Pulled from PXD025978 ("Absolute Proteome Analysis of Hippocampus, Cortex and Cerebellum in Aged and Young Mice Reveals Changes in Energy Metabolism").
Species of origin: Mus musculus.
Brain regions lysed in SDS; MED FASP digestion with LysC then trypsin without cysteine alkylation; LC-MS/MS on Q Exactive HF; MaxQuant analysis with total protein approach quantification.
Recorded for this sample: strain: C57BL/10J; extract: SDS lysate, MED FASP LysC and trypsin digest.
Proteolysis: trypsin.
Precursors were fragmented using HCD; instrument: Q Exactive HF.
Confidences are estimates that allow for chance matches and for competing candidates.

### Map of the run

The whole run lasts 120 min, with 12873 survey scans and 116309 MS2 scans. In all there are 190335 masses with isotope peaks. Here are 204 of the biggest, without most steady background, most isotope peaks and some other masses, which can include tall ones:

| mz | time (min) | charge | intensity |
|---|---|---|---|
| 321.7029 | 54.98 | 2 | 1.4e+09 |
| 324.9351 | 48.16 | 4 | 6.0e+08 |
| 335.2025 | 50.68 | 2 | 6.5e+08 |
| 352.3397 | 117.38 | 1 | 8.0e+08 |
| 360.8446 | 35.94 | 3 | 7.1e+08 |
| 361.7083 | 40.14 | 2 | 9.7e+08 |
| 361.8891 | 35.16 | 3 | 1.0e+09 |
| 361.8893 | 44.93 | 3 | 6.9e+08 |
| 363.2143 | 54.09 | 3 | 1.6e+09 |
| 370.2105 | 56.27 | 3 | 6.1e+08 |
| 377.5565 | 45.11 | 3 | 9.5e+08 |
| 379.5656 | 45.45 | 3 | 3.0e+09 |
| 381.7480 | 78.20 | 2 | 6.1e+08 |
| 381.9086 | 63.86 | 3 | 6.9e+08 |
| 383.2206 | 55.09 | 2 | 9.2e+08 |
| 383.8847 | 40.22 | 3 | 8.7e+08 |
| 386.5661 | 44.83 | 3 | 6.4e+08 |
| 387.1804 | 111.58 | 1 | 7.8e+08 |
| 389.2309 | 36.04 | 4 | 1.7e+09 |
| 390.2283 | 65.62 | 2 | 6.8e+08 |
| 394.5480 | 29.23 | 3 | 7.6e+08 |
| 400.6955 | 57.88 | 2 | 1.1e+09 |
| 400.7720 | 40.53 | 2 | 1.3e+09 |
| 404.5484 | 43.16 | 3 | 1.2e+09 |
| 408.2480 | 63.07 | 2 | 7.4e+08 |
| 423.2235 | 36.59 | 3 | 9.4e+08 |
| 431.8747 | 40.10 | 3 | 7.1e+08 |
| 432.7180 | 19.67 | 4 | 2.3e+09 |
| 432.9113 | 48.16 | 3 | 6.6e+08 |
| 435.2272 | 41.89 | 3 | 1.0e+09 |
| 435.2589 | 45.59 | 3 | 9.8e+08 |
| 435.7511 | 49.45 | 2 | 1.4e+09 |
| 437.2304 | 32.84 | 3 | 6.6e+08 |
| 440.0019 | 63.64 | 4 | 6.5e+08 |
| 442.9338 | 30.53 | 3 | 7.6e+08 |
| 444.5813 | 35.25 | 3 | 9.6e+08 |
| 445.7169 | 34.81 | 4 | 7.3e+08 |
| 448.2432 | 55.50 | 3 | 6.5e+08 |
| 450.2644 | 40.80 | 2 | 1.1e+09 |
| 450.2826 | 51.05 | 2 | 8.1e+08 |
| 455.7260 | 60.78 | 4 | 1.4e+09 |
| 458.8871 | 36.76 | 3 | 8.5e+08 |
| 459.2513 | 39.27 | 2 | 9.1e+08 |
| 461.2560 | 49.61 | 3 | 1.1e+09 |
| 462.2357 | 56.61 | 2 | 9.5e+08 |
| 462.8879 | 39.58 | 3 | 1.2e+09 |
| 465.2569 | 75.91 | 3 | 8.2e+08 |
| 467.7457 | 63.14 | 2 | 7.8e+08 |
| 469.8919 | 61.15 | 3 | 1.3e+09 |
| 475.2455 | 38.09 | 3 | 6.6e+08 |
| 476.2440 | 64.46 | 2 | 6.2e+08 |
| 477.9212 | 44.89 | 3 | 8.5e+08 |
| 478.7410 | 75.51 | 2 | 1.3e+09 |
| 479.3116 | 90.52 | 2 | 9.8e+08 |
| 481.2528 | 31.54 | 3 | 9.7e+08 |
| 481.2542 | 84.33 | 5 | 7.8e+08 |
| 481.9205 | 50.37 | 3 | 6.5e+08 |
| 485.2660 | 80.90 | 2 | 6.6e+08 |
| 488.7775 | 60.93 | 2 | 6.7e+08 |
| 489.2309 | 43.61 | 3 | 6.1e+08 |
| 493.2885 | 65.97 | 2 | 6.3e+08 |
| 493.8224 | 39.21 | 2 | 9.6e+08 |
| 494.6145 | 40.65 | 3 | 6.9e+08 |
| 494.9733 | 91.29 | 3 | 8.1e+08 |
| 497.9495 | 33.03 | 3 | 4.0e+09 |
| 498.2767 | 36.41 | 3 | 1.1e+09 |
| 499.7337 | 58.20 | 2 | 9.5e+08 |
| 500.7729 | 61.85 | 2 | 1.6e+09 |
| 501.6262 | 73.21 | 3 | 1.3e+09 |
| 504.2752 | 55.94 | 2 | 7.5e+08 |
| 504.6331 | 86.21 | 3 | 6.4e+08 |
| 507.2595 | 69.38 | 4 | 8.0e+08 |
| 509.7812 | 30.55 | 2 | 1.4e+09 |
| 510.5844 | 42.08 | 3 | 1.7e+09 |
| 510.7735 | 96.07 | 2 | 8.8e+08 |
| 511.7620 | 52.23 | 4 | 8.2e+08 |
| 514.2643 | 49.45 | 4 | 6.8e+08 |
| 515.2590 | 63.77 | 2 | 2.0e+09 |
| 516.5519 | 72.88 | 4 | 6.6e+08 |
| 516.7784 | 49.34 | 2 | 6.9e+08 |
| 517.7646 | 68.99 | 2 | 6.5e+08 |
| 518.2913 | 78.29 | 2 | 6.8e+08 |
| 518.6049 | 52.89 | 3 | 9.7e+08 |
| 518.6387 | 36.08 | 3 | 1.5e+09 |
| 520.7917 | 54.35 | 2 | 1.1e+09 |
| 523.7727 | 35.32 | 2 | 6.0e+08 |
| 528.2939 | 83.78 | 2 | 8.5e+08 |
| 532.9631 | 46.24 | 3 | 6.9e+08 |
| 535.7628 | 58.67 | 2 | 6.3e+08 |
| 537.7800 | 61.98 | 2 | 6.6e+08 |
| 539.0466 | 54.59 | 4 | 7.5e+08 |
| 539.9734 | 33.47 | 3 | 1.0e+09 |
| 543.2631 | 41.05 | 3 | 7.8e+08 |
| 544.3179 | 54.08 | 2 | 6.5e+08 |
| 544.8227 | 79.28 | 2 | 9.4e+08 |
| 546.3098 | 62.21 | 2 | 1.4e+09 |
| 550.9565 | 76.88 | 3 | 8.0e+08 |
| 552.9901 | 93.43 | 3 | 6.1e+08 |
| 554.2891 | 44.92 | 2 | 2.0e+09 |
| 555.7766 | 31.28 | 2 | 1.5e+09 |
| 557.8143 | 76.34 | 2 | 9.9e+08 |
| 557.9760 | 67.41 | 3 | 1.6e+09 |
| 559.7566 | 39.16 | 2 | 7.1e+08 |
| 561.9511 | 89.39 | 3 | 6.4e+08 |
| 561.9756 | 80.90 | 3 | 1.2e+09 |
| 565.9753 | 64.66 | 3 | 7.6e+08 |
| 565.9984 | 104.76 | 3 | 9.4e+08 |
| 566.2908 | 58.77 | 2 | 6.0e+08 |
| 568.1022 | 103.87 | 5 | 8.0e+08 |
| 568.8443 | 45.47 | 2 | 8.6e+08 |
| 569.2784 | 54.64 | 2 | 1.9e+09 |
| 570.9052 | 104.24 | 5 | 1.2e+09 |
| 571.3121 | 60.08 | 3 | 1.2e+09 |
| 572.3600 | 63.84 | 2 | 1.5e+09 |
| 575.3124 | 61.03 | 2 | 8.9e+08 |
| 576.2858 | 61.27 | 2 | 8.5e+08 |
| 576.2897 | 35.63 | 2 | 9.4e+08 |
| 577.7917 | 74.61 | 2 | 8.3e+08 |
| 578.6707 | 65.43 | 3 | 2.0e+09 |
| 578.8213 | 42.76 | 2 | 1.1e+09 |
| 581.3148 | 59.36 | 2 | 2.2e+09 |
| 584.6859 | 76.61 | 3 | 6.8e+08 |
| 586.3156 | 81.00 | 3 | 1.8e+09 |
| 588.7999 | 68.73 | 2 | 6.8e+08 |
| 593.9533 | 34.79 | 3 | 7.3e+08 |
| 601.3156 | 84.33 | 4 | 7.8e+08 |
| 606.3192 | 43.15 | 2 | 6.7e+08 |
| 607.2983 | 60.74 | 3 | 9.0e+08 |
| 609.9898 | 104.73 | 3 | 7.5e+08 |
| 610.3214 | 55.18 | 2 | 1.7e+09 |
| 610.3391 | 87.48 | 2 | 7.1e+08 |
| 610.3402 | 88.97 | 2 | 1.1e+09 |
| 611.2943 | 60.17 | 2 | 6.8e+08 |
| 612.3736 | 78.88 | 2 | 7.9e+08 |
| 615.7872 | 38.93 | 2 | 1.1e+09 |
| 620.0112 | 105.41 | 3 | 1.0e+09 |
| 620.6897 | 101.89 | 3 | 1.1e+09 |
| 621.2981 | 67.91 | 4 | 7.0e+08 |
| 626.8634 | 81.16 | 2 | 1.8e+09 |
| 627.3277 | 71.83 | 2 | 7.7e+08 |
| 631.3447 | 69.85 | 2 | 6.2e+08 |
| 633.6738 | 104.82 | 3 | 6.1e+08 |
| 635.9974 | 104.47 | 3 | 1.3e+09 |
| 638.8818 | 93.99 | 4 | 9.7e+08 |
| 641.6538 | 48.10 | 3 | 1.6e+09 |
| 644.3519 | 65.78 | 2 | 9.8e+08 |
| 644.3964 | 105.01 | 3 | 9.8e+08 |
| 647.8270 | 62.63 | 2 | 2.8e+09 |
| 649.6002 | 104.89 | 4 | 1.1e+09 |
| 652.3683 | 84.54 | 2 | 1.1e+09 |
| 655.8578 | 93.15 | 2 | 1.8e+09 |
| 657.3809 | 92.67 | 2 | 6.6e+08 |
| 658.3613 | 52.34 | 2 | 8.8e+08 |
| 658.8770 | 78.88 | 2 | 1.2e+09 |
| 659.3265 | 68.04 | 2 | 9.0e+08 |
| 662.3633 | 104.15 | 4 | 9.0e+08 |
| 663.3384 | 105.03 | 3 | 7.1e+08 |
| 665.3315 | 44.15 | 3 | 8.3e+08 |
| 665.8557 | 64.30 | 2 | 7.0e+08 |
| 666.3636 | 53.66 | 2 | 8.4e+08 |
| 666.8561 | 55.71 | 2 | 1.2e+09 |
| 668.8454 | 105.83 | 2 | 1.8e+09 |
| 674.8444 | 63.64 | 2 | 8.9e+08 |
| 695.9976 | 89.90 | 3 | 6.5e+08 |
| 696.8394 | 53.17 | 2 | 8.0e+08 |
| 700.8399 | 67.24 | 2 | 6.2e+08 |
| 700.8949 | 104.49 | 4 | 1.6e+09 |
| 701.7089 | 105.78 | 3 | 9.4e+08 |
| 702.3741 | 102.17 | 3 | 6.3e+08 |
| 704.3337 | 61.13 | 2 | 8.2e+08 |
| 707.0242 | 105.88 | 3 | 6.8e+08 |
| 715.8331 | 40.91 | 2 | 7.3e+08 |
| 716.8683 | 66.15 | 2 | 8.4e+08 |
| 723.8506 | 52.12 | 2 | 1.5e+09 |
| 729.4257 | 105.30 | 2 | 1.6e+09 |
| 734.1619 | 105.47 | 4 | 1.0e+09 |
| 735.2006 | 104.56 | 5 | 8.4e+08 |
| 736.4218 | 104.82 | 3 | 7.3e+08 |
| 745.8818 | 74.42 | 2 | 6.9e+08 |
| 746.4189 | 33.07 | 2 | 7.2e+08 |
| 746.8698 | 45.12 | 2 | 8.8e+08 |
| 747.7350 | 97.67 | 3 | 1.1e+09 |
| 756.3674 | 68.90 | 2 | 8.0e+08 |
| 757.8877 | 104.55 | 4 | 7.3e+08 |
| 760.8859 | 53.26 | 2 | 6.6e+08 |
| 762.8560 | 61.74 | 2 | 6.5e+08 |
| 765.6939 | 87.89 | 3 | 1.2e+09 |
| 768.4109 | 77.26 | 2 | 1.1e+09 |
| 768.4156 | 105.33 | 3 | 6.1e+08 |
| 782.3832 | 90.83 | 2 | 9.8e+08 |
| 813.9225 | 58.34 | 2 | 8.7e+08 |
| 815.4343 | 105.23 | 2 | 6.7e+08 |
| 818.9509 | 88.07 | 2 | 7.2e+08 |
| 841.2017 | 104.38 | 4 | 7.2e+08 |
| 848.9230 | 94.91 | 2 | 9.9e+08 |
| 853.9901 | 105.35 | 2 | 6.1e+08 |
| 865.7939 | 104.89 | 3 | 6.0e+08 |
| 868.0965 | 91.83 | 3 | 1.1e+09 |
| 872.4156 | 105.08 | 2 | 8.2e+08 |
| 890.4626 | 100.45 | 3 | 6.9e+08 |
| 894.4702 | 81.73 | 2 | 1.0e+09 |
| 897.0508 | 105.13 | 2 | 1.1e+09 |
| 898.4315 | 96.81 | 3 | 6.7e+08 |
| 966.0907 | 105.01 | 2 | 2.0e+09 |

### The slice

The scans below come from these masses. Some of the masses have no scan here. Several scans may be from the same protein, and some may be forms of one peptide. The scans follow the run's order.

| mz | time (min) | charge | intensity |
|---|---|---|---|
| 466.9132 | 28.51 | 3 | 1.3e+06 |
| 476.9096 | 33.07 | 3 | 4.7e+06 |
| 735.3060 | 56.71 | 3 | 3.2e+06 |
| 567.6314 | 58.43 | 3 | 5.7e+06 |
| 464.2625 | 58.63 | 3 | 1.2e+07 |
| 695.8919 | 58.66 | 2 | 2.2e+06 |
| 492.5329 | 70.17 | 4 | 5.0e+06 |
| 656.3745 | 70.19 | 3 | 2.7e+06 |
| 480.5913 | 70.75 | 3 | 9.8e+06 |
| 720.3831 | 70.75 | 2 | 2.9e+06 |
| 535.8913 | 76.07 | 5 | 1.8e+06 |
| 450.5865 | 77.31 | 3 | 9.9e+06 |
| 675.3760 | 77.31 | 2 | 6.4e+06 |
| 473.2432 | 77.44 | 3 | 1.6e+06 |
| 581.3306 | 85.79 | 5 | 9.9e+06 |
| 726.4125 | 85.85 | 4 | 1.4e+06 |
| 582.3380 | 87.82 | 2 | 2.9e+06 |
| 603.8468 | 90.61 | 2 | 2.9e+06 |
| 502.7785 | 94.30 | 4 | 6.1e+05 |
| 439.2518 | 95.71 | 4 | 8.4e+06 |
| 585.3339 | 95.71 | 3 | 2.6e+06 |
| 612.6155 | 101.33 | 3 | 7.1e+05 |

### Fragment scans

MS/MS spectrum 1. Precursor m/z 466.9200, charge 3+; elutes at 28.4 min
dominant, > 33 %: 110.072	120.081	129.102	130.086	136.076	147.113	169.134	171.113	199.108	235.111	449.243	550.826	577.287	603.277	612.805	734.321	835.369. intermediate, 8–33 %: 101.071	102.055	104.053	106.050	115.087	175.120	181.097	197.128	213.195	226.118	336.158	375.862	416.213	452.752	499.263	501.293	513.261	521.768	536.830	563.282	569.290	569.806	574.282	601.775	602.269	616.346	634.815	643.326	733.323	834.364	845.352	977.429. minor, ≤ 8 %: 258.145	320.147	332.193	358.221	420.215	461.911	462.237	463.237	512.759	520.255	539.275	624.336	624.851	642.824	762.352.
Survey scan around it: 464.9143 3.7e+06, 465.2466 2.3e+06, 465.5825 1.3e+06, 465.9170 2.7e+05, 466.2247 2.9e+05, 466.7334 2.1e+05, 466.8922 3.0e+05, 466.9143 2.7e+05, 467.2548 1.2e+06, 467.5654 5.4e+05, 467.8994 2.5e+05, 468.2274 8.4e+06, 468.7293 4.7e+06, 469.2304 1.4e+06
What it could be: no peptide assigned

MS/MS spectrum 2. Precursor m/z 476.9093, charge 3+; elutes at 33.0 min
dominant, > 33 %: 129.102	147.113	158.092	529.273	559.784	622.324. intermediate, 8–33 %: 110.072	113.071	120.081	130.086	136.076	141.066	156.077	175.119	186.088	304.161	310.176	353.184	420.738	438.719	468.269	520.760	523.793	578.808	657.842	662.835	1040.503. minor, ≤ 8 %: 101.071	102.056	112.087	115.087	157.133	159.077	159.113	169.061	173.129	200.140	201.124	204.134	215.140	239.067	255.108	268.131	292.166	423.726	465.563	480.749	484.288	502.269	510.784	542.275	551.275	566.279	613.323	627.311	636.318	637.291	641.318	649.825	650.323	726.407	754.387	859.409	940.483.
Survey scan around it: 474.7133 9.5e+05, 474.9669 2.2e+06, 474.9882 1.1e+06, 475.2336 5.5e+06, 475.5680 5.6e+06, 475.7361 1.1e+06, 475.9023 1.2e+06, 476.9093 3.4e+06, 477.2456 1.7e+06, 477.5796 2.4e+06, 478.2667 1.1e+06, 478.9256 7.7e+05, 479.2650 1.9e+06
What it could be:
1. NASVPNLRGSEER: 90%
Source protein: Mitochondrial fission regulator 1-like (Mtfr1l, Q9CWE0)
Labelled peaks:
- y1+, 175.12
- y2+, 304.16
- y7++, 423.73
- y8++, 480.75
- y9++, 529.27
- y10++, 578.81
- y11++, 622.32
- y12++, 657.84
- b2+, 186.09
- y9-NH3++, 520.76
- y11-H2O++, 613.32
- b2-NH3+, 169.06
- b3-H2O+, 255.11
- a2+, 158.09
- imm E, 102.06
- imm R-NH3, 112.09

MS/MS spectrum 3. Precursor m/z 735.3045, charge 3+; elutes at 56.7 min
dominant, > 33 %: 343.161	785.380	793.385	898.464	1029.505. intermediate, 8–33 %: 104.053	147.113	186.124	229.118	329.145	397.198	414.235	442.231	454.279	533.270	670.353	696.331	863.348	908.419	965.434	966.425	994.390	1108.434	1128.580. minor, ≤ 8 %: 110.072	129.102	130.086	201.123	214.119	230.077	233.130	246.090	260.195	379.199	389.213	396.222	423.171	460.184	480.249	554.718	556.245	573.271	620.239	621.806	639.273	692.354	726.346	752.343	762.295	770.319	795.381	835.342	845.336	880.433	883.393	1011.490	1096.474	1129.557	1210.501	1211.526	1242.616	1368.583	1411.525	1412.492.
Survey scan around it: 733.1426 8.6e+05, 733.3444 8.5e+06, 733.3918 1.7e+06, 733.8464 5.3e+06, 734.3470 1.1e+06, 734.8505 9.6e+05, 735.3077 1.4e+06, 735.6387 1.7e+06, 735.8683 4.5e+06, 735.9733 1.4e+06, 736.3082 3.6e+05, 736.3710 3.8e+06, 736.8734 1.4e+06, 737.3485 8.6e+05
What it could be:
1. DMRMGGGGTMNMGDPYGSGGQK: 99%
Source protein: Splicing factor, proline- and glutamine-rich (Sfpq, Q8VIJ6)
Labelled peaks:
- y1+, 147.11
- y4+, 389.21
- y6+, 533.27
- y7+, 696.33
- y8+, 793.39
- y8++, 397.20
- y9+, 908.42
- y10+, 965.43
- y11+, 1096.47
- y12+, 1210.50
- b8+, 762.30
- b9+, 863.35
- b10+, 994.39
- b11+, 1108.43
- b11++, 554.72
- b12++, 620.24
- b14+, 1411.53
- y1-H2O+, 129.10
- y1-NH3+, 130.09
- y16-NH3++, 770.32
- b9-H2O+, 845.34
- b9-H2O++, 423.17
- internal MGG, 246.09
- imm M, 104.05

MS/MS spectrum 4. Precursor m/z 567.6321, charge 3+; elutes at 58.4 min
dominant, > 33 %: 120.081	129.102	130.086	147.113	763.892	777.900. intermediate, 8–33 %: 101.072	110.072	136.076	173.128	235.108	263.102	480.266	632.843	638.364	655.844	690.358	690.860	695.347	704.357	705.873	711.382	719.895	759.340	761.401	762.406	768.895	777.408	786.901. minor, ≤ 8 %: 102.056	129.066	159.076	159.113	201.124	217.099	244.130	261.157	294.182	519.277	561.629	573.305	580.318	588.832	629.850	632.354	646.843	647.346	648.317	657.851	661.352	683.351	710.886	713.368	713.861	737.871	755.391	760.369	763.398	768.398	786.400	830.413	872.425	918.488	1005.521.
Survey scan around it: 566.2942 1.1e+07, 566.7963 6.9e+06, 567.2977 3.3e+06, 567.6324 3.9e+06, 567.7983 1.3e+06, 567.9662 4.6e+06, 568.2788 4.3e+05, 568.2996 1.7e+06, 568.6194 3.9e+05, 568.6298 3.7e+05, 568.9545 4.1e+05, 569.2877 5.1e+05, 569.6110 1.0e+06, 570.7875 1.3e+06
What it could be:
1. FDYVGRSPRELSFK: 90%
Source protein: SLIT-ROBO Rho GTPase-activating protein 3 (Srgap3, Q812A2)
Labelled peaks:
- y1+, 147.11
- y2+, 294.18
- y10++, 588.83
- y11++, 638.36
- y12++, 719.90
- y12+++, 480.27
- y13++, 777.41
- b2+, 263.10
- b12++, 704.36
- y1-H2O+, 129.10
- y1-NH3+, 130.09
- y10-NH3++, 580.32
- y11-NH3++, 629.85
- y12-H2O++, 710.89
- y12-NH3++, 711.38
- y13-H2O++, 768.40
- b12-H2O++, 695.35
- a2+, 235.11
- precursor-H2O+++, 561.63
- internal LS-CO, 173.13
- internal LS, 201.12
- imm E, 102.06
- imm F, 120.08
- imm Y, 136.08

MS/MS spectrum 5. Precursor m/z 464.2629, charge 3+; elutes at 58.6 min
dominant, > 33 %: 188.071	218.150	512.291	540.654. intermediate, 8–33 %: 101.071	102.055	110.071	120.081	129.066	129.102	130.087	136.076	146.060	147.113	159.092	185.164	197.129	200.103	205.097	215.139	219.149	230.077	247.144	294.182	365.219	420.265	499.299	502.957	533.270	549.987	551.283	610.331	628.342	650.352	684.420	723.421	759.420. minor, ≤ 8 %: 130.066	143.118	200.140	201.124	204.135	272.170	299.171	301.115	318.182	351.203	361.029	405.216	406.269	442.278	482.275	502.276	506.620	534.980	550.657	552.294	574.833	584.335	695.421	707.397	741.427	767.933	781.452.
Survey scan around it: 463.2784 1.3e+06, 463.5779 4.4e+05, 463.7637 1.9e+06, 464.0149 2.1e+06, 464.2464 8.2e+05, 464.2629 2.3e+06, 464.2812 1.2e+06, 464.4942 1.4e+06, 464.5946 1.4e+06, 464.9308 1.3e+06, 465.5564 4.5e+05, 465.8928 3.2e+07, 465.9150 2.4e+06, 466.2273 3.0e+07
What it could be:
1. EIRTQLVEQFK: 99%
Source protein: SLIT-ROBO Rho GTPase-activating protein 3 (Srgap3, Q812A2)
Labelled peaks:
- y1+, 147.11
- y2+, 294.18
- y4+, 551.28
- y5+, 650.35
- b5+, 628.34
- b6+, 741.43
- y1-H2O+, 129.10
- y1-NH3+, 130.09
- y3-NH3+, 405.22
- y4-H2O+, 533.27
- b4-H2O+, 482.28
- b5-H2O+, 610.33
- b6-H2O+, 723.42
- a1+, 102.06
- a2+, 215.14
- internal IRTQ, 499.30
- imm Q, 101.07
- imm F, 120.08

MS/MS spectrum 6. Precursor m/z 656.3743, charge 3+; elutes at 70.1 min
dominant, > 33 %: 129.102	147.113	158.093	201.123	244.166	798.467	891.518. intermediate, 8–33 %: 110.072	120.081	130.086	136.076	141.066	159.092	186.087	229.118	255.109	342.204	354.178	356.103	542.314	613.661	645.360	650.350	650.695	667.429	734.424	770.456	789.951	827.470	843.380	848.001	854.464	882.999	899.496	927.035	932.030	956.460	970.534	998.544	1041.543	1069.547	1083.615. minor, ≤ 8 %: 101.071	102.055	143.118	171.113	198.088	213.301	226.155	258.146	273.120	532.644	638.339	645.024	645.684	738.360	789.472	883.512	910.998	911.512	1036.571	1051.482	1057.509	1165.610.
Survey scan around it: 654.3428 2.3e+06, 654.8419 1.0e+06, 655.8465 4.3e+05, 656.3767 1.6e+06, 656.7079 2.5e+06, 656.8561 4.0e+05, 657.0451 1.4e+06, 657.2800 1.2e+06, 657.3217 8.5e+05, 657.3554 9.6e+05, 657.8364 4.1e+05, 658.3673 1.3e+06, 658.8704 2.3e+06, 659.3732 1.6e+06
Compared with scan 2, this peptide measures about 538.39 Da heavier. Recurring here: scan 2's b2+. Moved by the same mass, divided by the ion's charge: scan 2's y9++ to 798.47 (y14++ here), y10++ to 848.00 (y15++ here), y11++ to 891.52 (y16++ here), y12++ to 927.04 (y17++ here).
What it could be:
1. NASVPNLRGSEERLLALK: 90%
Source protein: Mitochondrial fission regulator 1-like (Mtfr1l, Q9CWE0)
Labelled peaks:
- y1+, 147.11
- y14++, 798.47
- y15++, 848.00
- y16++, 891.52
- y17++, 927.04
- b2+, 186.09
- b3+, 273.12
- b16++, 854.46
- b17++, 911.00
- y1-H2O+, 129.10
- y1-NH3+, 130.09
- y14-NH3++, 789.95
- y16-NH3++, 883.00
- b3-H2O+, 255.11
- b4-H2O+, 354.18
- a2+, 158.09
- precursor-NH3+++, 650.70
- internal ASV, 258.15
- imm E, 102.06

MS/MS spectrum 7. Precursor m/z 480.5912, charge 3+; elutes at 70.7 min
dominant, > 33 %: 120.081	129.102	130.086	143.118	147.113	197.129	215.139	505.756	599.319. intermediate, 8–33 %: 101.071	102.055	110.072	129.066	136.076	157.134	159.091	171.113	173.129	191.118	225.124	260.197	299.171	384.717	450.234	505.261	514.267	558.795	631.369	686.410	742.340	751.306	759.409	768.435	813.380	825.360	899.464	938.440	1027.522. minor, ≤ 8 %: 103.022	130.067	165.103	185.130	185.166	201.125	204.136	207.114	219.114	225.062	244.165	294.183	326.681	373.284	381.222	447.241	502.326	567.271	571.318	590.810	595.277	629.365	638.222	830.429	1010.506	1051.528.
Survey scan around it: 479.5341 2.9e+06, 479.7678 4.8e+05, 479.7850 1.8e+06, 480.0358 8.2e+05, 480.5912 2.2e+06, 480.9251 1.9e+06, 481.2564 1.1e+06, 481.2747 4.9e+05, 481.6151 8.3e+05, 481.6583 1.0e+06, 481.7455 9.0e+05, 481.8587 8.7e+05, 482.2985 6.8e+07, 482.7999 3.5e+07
What it could be:
1. EIGLQMHEELLK: 99%
Source protein: SLIT-ROBO Rho GTPase-activating protein 3 (Srgap3, Q812A2)
Labelled peaks:
- y1+, 147.11
- y2+, 260.20
- y3+, 373.28
- y4+, 502.33
- y5+, 631.37
- y6+, 768.44
- y6++, 384.72
- y7+, 899.46
- y7++, 450.23
- y8+, 1027.52
- y8++, 514.27
- y10++, 599.32
- b8+, 938.44
- y1-H2O+, 129.10
- y1-NH3+, 130.09
- y8-NH3+, 1010.51
- y8-H2O++, 505.26
- y8-NH3++, 505.76
- y10-NH3++, 590.81
- b2-H2O+, 225.12
- a1+, 102.06
- a2+, 215.14
- internal IG-CO, 143.12
- internal IG, 171.11
- internal GLQ, 299.17
- imm Q, 101.07
- imm H, 110.07

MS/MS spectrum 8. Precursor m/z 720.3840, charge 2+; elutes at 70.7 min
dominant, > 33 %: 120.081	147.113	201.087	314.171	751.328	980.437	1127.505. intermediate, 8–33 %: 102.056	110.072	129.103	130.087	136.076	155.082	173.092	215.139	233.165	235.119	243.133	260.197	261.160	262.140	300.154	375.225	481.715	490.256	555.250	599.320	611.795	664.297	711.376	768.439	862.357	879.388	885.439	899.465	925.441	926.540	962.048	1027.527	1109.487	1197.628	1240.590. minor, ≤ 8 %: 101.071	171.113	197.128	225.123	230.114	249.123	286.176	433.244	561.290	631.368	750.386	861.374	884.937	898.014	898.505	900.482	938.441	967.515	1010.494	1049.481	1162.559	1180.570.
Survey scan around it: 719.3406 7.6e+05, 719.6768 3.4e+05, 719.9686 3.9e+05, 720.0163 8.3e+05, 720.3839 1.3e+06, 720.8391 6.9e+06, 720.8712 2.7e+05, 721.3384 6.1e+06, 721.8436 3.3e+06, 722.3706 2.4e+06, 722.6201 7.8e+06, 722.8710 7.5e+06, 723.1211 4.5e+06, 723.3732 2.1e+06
Same neutral mass as scan 7, in a different charge state and at about the same time. Recurring here: that scan's b8+, y1+, y2+, y5+, y7+, y8+ and y10++.
What it could be:
1. EIGLQMHEELLK: 99%
Source protein: SLIT-ROBO Rho GTPase-activating protein 3 (Srgap3, Q812A2)
Labelled peaks:
- y1+, 147.11
- y2+, 260.20
- y5+, 631.37
- y7+, 899.47
- y8+, 1027.53
- y10+, 1197.63
- y10++, 599.32
- b2+, 243.13
- b3+, 300.15
- b8+, 938.44
- b10+, 1180.57
- y1-H2O+, 129.10
- y1-NH3+, 130.09
- y8-NH3+, 1010.49
- b2-H2O+, 225.12
- b9-H2O+, 1049.48
- b10-H2O+, 1162.56
- a1+, 102.06
- a2+, 215.14
- precursor-H2O++, 711.38
- imm Q, 101.07
- imm H, 110.07

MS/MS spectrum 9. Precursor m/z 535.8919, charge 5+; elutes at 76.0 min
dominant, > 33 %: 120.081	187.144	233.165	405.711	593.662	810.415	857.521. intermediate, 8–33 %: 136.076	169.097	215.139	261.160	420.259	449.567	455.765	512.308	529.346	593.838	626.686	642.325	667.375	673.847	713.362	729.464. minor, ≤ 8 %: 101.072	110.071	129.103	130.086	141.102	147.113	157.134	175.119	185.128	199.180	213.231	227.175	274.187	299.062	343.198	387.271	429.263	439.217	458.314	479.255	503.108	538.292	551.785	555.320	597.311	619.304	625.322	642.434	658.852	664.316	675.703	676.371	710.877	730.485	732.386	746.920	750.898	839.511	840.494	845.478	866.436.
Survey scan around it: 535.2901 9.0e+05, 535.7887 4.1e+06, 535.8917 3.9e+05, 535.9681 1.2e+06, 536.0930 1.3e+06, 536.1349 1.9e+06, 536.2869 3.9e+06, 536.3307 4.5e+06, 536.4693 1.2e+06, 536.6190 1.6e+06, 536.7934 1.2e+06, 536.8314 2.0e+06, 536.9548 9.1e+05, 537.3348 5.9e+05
What it could be:
1. TIIIHHEAIFPSPRELEGPVYEK: 90%
Source protein: SLIT-ROBO Rho GTPase-activating protein 3 (Srgap3, Q812A2)
Labelled peaks:
- y1+, 147.11
- y3+, 439.22
- y4+, 538.29
- y11++, 658.85
- y13++, 750.90
- b2+, 215.14
- y1-H2O+, 129.10
- y1-NH3+, 130.09
- a2+, 187.14
- imm H, 110.07
- imm F, 120.08
- imm Y, 136.08

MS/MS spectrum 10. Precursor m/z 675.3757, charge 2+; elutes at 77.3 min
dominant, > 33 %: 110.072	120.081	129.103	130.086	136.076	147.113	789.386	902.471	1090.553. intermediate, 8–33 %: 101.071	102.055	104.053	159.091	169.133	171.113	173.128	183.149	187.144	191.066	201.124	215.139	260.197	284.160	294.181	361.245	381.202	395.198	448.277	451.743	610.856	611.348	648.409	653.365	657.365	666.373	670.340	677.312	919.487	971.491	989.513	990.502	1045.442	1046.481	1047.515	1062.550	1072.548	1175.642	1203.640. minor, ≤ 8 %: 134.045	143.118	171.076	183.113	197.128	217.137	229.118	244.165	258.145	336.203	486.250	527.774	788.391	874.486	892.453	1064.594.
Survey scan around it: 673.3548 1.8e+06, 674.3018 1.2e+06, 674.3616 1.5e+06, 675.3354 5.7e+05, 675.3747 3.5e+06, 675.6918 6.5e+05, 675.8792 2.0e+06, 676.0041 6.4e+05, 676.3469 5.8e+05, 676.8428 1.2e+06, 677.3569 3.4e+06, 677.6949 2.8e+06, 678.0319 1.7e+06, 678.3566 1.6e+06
What it could be:
1. ERFQDLISTIK: 99%
Source protein: SLIT-ROBO Rho GTPase-activating protein 3 (Srgap3, Q812A2)
Labelled peaks:
- y1+, 147.11
- y2+, 260.20
- y3+, 361.25
- y4+, 448.28
- y9+, 1064.59
- y10++, 610.86
- b6+, 789.39
- b6++, 395.20
- b7+, 902.47
- b7++, 451.74
- b8+, 989.51
- b9+, 1090.55
- b10+, 1203.64
- y1-H2O+, 129.10
- y1-NH3+, 130.09
- b8-H2O+, 971.49
- b8-H2O++, 486.25
- b9-H2O+, 1072.55
- a1+, 102.06
- a10+, 1175.64
- precursor-H2O++, 666.37
- internal IS-CO, 173.13
- internal IS-H2O, 183.11
- internal TI-CO, 187.14
- internal TI-H2O, 197.13
- internal IS, 201.12
- internal TI, 215.14
- internal DL, 229.12
- imm Q, 101.07
- imm F, 120.08

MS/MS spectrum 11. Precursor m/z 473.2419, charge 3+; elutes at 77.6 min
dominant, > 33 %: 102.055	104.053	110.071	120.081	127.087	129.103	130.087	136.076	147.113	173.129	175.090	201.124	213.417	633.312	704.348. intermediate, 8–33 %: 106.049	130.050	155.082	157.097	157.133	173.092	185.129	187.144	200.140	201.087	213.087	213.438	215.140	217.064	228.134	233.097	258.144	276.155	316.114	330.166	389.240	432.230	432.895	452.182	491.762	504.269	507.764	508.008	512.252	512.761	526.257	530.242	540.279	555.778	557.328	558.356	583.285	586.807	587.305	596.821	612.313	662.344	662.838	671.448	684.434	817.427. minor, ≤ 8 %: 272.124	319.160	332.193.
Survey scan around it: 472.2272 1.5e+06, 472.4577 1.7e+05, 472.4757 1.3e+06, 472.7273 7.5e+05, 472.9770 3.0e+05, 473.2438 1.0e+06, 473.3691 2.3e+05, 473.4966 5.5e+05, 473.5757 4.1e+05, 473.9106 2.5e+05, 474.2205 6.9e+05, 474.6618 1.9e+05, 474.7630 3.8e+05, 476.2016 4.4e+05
What it could be:
1. SLEAEALAEDIEK: 99%
Source protein: SLIT-ROBO Rho GTPase-activating protein 3 (Srgap3, Q812A2)
Labelled peaks:
- y1+, 147.11
- y2+, 276.16
- y3+, 389.24
- y4+, 504.27
- y5+, 633.31
- y6+, 704.35
- y7+, 817.43
- b2+, 201.12
- b3+, 330.17
- b5+, 530.24
- y1-H2O+, 129.10
- y1-NH3+, 130.09
- y2-H2O+, 258.14
- a2+, 173.13
- internal AEA, 272.12
- internal AED, 316.11
- imm E, 102.06

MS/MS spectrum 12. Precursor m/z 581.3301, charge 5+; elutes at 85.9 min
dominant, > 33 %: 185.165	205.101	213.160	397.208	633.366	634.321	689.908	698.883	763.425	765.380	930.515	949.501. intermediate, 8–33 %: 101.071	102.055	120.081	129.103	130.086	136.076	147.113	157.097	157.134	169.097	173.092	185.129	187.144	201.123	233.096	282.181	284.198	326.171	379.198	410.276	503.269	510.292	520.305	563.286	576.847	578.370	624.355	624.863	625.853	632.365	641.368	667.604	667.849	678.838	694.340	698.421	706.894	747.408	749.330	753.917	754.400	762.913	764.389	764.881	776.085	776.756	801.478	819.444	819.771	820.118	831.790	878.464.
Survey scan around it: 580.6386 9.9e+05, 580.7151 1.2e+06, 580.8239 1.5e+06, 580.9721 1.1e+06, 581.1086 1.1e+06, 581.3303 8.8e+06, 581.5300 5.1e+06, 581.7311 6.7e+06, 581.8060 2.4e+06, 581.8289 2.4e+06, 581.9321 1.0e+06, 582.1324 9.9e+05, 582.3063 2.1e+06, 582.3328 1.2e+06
What it could be:
1. KPALPALSRTTELQDELSHLRSQIAK: 90%
Source protein: Mitochondrial fission regulator 1-like (Mtfr1l, Q9CWE0)
Labelled peaks:
- y1+, 147.11
- y9++, 520.31
- y10++, 576.85
- y11++, 641.37
- y12++, 698.88
- y13++, 762.91
- y22+++, 831.79
- b4+, 410.28
- b6+, 578.37
- b12++, 633.37
- b13++, 689.91
- y1-H2O+, 129.10
- y1-NH3+, 130.09
- y2-NH3+, 201.12
- y11-H2O++, 632.37
- y13-NH3++, 754.40
- b12-H2O++, 624.36
- internal PAL, 282.18
- imm Q, 101.07
- imm E, 102.06

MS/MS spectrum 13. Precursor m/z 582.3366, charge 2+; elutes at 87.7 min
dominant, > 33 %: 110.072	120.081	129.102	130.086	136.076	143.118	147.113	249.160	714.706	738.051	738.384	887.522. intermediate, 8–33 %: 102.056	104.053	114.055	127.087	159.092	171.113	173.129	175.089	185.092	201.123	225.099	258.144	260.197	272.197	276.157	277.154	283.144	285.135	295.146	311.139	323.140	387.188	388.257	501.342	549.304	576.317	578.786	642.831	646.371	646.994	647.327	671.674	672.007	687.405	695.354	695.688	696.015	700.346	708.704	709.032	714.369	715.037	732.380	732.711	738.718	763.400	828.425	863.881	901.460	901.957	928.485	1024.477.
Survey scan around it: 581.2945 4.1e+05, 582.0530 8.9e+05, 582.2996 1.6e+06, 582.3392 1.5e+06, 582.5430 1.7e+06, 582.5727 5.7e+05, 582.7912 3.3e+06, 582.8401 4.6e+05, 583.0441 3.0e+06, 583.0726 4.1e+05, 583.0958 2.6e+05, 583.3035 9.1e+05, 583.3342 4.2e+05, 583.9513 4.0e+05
What it could be:
1. YISIADIQIK: 99%
Source protein: Striatin-interacting proteins 2 (Strip2, Q8C9H6)
Labelled peaks:
- y1+, 147.11
- y2+, 260.20
- y3+, 388.26
- y4+, 501.34
- y6+, 687.41
- y8+, 887.52
- b2+, 277.15
- y1-H2O+, 129.10
- y1-NH3+, 130.09
- a2+, 249.16
- internal SIAD, 387.19
- imm Y, 136.08

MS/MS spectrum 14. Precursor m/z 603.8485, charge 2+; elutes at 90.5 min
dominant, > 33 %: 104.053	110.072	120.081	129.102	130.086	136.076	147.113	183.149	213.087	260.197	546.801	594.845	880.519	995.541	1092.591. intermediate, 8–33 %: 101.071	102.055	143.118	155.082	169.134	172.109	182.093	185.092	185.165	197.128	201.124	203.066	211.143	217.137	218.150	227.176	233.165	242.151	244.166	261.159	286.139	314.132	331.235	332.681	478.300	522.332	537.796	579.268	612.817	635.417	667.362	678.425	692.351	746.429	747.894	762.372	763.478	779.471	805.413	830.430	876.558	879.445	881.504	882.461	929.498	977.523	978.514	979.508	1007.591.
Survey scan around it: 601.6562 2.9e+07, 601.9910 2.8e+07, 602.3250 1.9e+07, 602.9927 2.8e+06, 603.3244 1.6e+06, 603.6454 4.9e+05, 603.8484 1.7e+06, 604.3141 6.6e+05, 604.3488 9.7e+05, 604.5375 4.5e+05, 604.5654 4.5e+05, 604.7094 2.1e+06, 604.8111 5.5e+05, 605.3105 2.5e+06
What it could be:
1. QAMLQLYVLK: 99%
Source protein: Striatin-interacting proteins 2 (Strip2, Q8C9H6)
Labelled peaks:
- y1+, 147.11
- y2+, 260.20
- y4+, 522.33
- y5+, 635.42
- y6+, 763.48
- y7+, 876.56
- y8+, 1007.59
- y1-H2O+, 129.10
- y1-NH3+, 130.09
- b2-H2O+, 182.09
- b6-H2O+, 667.36
- b7-H2O+, 830.43
- b8-H2O+, 929.50
- a1+, 101.07
- a2+, 172.11
- precursor-H2O++, 594.85
- imm M, 104.05
- imm Y, 136.08
Another precursor seems to contribute: LPDTTSIFALK (2+), giving b2+ 211.14, y3+ 331.24, y4+ 478.30, y6+ 678.43, y7+ 779.47, y8+ 880.52, y9+ 995.54, y10+ 1092.59

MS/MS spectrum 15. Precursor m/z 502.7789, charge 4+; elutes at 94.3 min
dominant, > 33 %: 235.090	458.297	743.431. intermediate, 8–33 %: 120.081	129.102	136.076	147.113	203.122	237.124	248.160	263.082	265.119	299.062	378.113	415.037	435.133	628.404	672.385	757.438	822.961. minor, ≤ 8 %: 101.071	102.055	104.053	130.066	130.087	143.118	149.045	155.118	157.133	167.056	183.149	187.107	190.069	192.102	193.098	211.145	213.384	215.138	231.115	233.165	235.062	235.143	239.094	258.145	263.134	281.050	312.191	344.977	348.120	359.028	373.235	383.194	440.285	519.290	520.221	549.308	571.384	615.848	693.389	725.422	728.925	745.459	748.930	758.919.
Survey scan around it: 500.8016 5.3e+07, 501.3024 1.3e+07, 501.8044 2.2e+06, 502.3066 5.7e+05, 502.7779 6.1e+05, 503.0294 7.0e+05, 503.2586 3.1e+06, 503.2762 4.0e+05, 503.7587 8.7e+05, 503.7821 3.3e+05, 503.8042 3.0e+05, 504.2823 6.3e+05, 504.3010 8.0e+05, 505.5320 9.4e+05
What it could be:
1. TYVMGLLDRLEVVSREK: 99%
Source protein: Striatin-interacting proteins 2 (Strip2, Q8C9H6)
Labelled peaks:
- y1+, 147.11
- y4+, 519.29
- y10++, 615.85
- y11++, 672.39
- y12++, 728.93
- y13++, 757.44
- y14++, 822.96
- b2+, 265.12
- y1-H2O+, 129.10
- y1-NH3+, 130.09
- y2-H2O+, 258.15
- y13-NH3++, 748.93
- a2+, 237.12
- imm E, 102.06
- imm M, 104.05
- imm Y, 136.08

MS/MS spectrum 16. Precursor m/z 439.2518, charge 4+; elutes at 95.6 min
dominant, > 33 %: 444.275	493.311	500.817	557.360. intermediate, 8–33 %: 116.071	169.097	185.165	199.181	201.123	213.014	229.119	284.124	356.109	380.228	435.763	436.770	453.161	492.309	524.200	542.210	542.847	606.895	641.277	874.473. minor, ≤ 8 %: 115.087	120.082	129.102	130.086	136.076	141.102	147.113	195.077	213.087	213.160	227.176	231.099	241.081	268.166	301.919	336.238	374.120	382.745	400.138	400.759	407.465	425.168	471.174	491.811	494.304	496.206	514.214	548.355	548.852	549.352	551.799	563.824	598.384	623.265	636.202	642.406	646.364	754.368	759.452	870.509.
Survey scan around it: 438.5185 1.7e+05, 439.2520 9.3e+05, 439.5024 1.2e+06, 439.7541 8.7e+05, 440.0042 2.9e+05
What it could be:
1. EEDPAVLISEVLRRK: 99%
Source protein: Mitochondrial fission regulator 1-like (Mtfr1l, Q9CWE0)
Labelled peaks:
- y1+, 147.11
- y5++, 336.24
- y6++, 400.76
- y7++, 444.28
- y8++, 500.82
- y9++, 557.36
- y10++, 606.90
- y11++, 642.41
- b3+, 374.12
- b4+, 471.17
- b5+, 542.21
- b6+, 641.28
- b7+, 754.37
- y1-H2O+, 129.10
- y1-NH3+, 130.09
- y7-NH3+, 870.51
- y7-NH3++, 435.76
- y8-H2O++, 491.81
- y8-NH3++, 492.31
- y9-H2O++, 548.36
- y9-NH3++, 548.85
- y10-NH3++, 598.38
- b2-H2O+, 241.08
- b3-H2O+, 356.11
- b4-H2O+, 453.16
- b5-H2O+, 524.20
- b6-H2O+, 623.27
- a2+, 231.10
- a5+, 514.21
- internal PA-CO, 141.10
- internal PA, 169.10
- internal VL-CO, 185.17
- internal LI-CO, 199.18
- internal IS, 201.12
- internal DP, 213.09
- internal VL, 213.16
- internal LI, 227.18
- internal EV, 229.12
- internal PAV, 268.17
- internal DPA, 284.12

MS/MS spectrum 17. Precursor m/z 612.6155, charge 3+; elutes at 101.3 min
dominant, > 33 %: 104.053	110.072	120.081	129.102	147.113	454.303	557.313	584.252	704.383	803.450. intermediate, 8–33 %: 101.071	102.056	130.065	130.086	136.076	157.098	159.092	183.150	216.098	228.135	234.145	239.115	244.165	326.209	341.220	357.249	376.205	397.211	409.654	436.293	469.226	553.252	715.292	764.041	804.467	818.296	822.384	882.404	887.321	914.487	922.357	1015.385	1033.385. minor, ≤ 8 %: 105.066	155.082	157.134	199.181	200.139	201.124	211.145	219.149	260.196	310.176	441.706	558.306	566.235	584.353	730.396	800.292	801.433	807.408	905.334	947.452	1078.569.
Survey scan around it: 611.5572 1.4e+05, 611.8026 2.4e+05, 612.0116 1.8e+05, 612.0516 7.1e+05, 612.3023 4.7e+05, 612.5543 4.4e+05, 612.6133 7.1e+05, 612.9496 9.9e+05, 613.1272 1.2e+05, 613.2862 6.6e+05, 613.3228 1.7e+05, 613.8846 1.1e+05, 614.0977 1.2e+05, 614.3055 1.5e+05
What it could be:
1. HTVMDMCSQVFCPPLK: 99%
Source protein: SLIT-ROBO Rho GTPase-activating protein 3 (Srgap3, Q812A2)
Labelled peaks:
- y1+, 147.11
- y2+, 260.20
- y3+, 357.25
- y4+, 454.30
- y5+, 557.31
- y6+, 704.38
- y7+, 803.45
- b2+, 239.12
- b4+, 469.23
- b5+, 584.25
- b6+, 715.29
- b7+, 818.30
- b7++, 409.65
- b8+, 905.33
- b9+, 1033.39
- y1-H2O+, 129.10
- y1-NH3+, 130.09
- y4-H2O+, 436.29
- y8-NH3+, 914.49
- b5-H2O+, 566.24
- b7-H2O+, 800.29
- b8-H2O+, 887.32
- b9-H2O+, 1015.39
- internal PL-CO, 183.15
- internal QV-CO, 200.14
- internal TV, 201.12
- internal PL, 211.15
- internal SQ, 216.10
- internal QV, 228.14
- imm Q, 101.07
- imm M, 104.05
- imm H, 110.07
- imm F, 120.08

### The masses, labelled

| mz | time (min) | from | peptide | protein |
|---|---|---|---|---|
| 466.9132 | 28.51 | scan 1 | unknown | - |
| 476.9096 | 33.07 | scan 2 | NASVPNLRGSEER | Mtfr1l |
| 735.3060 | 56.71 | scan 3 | DMRMGGGGTMNMGDPYGSGGQK | Sfpq |
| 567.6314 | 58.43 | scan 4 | FDYVGRSPRELSFK | Srgap3 |
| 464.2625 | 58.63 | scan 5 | EIRTQLVEQFK | Srgap3 |
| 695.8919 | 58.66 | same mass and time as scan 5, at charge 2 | EIRTQLVEQFK | Srgap3 |
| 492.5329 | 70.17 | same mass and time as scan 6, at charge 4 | NASVPNLRGSEERLLALK | Mtfr1l |
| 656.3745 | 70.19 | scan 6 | NASVPNLRGSEERLLALK | Mtfr1l |
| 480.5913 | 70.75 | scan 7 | EIGLQMHEELLK | Srgap3 |
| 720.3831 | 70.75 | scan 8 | EIGLQMHEELLK | Srgap3 |
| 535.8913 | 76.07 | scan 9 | TIIIHHEAIFPSPRELEGPVYEK | Srgap3 |
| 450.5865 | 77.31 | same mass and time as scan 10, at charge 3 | ERFQDLISTIK | Srgap3 |
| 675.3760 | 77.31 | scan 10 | ERFQDLISTIK | Srgap3 |
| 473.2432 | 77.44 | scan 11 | SLEAEALAEDIEK | Srgap3 |
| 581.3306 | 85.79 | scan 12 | KPALPALSRTTELQDELSHLRSQIAK | Mtfr1l |
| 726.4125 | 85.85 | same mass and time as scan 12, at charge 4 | KPALPALSRTTELQDELSHLRSQIAK | Mtfr1l |
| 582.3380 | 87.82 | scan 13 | YISIADIQIK | Strip2 |
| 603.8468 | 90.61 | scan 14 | QAMLQLYVLK | Strip2 |
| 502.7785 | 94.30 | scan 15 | TYVMGLLDRLEVVSREK | Strip2 |
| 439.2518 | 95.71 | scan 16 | EEDPAVLISEVLRRK | Mtfr1l |
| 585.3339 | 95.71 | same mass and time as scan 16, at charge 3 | EEDPAVLISEVLRRK | Mtfr1l |
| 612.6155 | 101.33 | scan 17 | HTVMDMCSQVFCPPLK | Srgap3 |

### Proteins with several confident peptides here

- Scans 2, 6, 12 and 16: 4 peptides of Mitochondrial fission regulator 1-like (Mtfr1l, Q9CWE0). These scans cover residues 98-141 and 262-276 of its 289 residues.
- Scans 4, 5, 7, 8, 9, 10, 11 and 17: 7 peptides of SLIT-ROBO Rho GTPase-activating protein 3 (Srgap3, Q812A2). These scans cover residues 23-33, 144-155, 316-331, 595-605, 685-707, 753-766 and 954-966 of its 1099 residues.
- Scans 13, 14 and 15: 3 peptides of Striatin-interacting proteins 2 (Strip2, Q8C9H6). These scans cover residues 117-133, 481-490 and 712-721 of its 844 residues.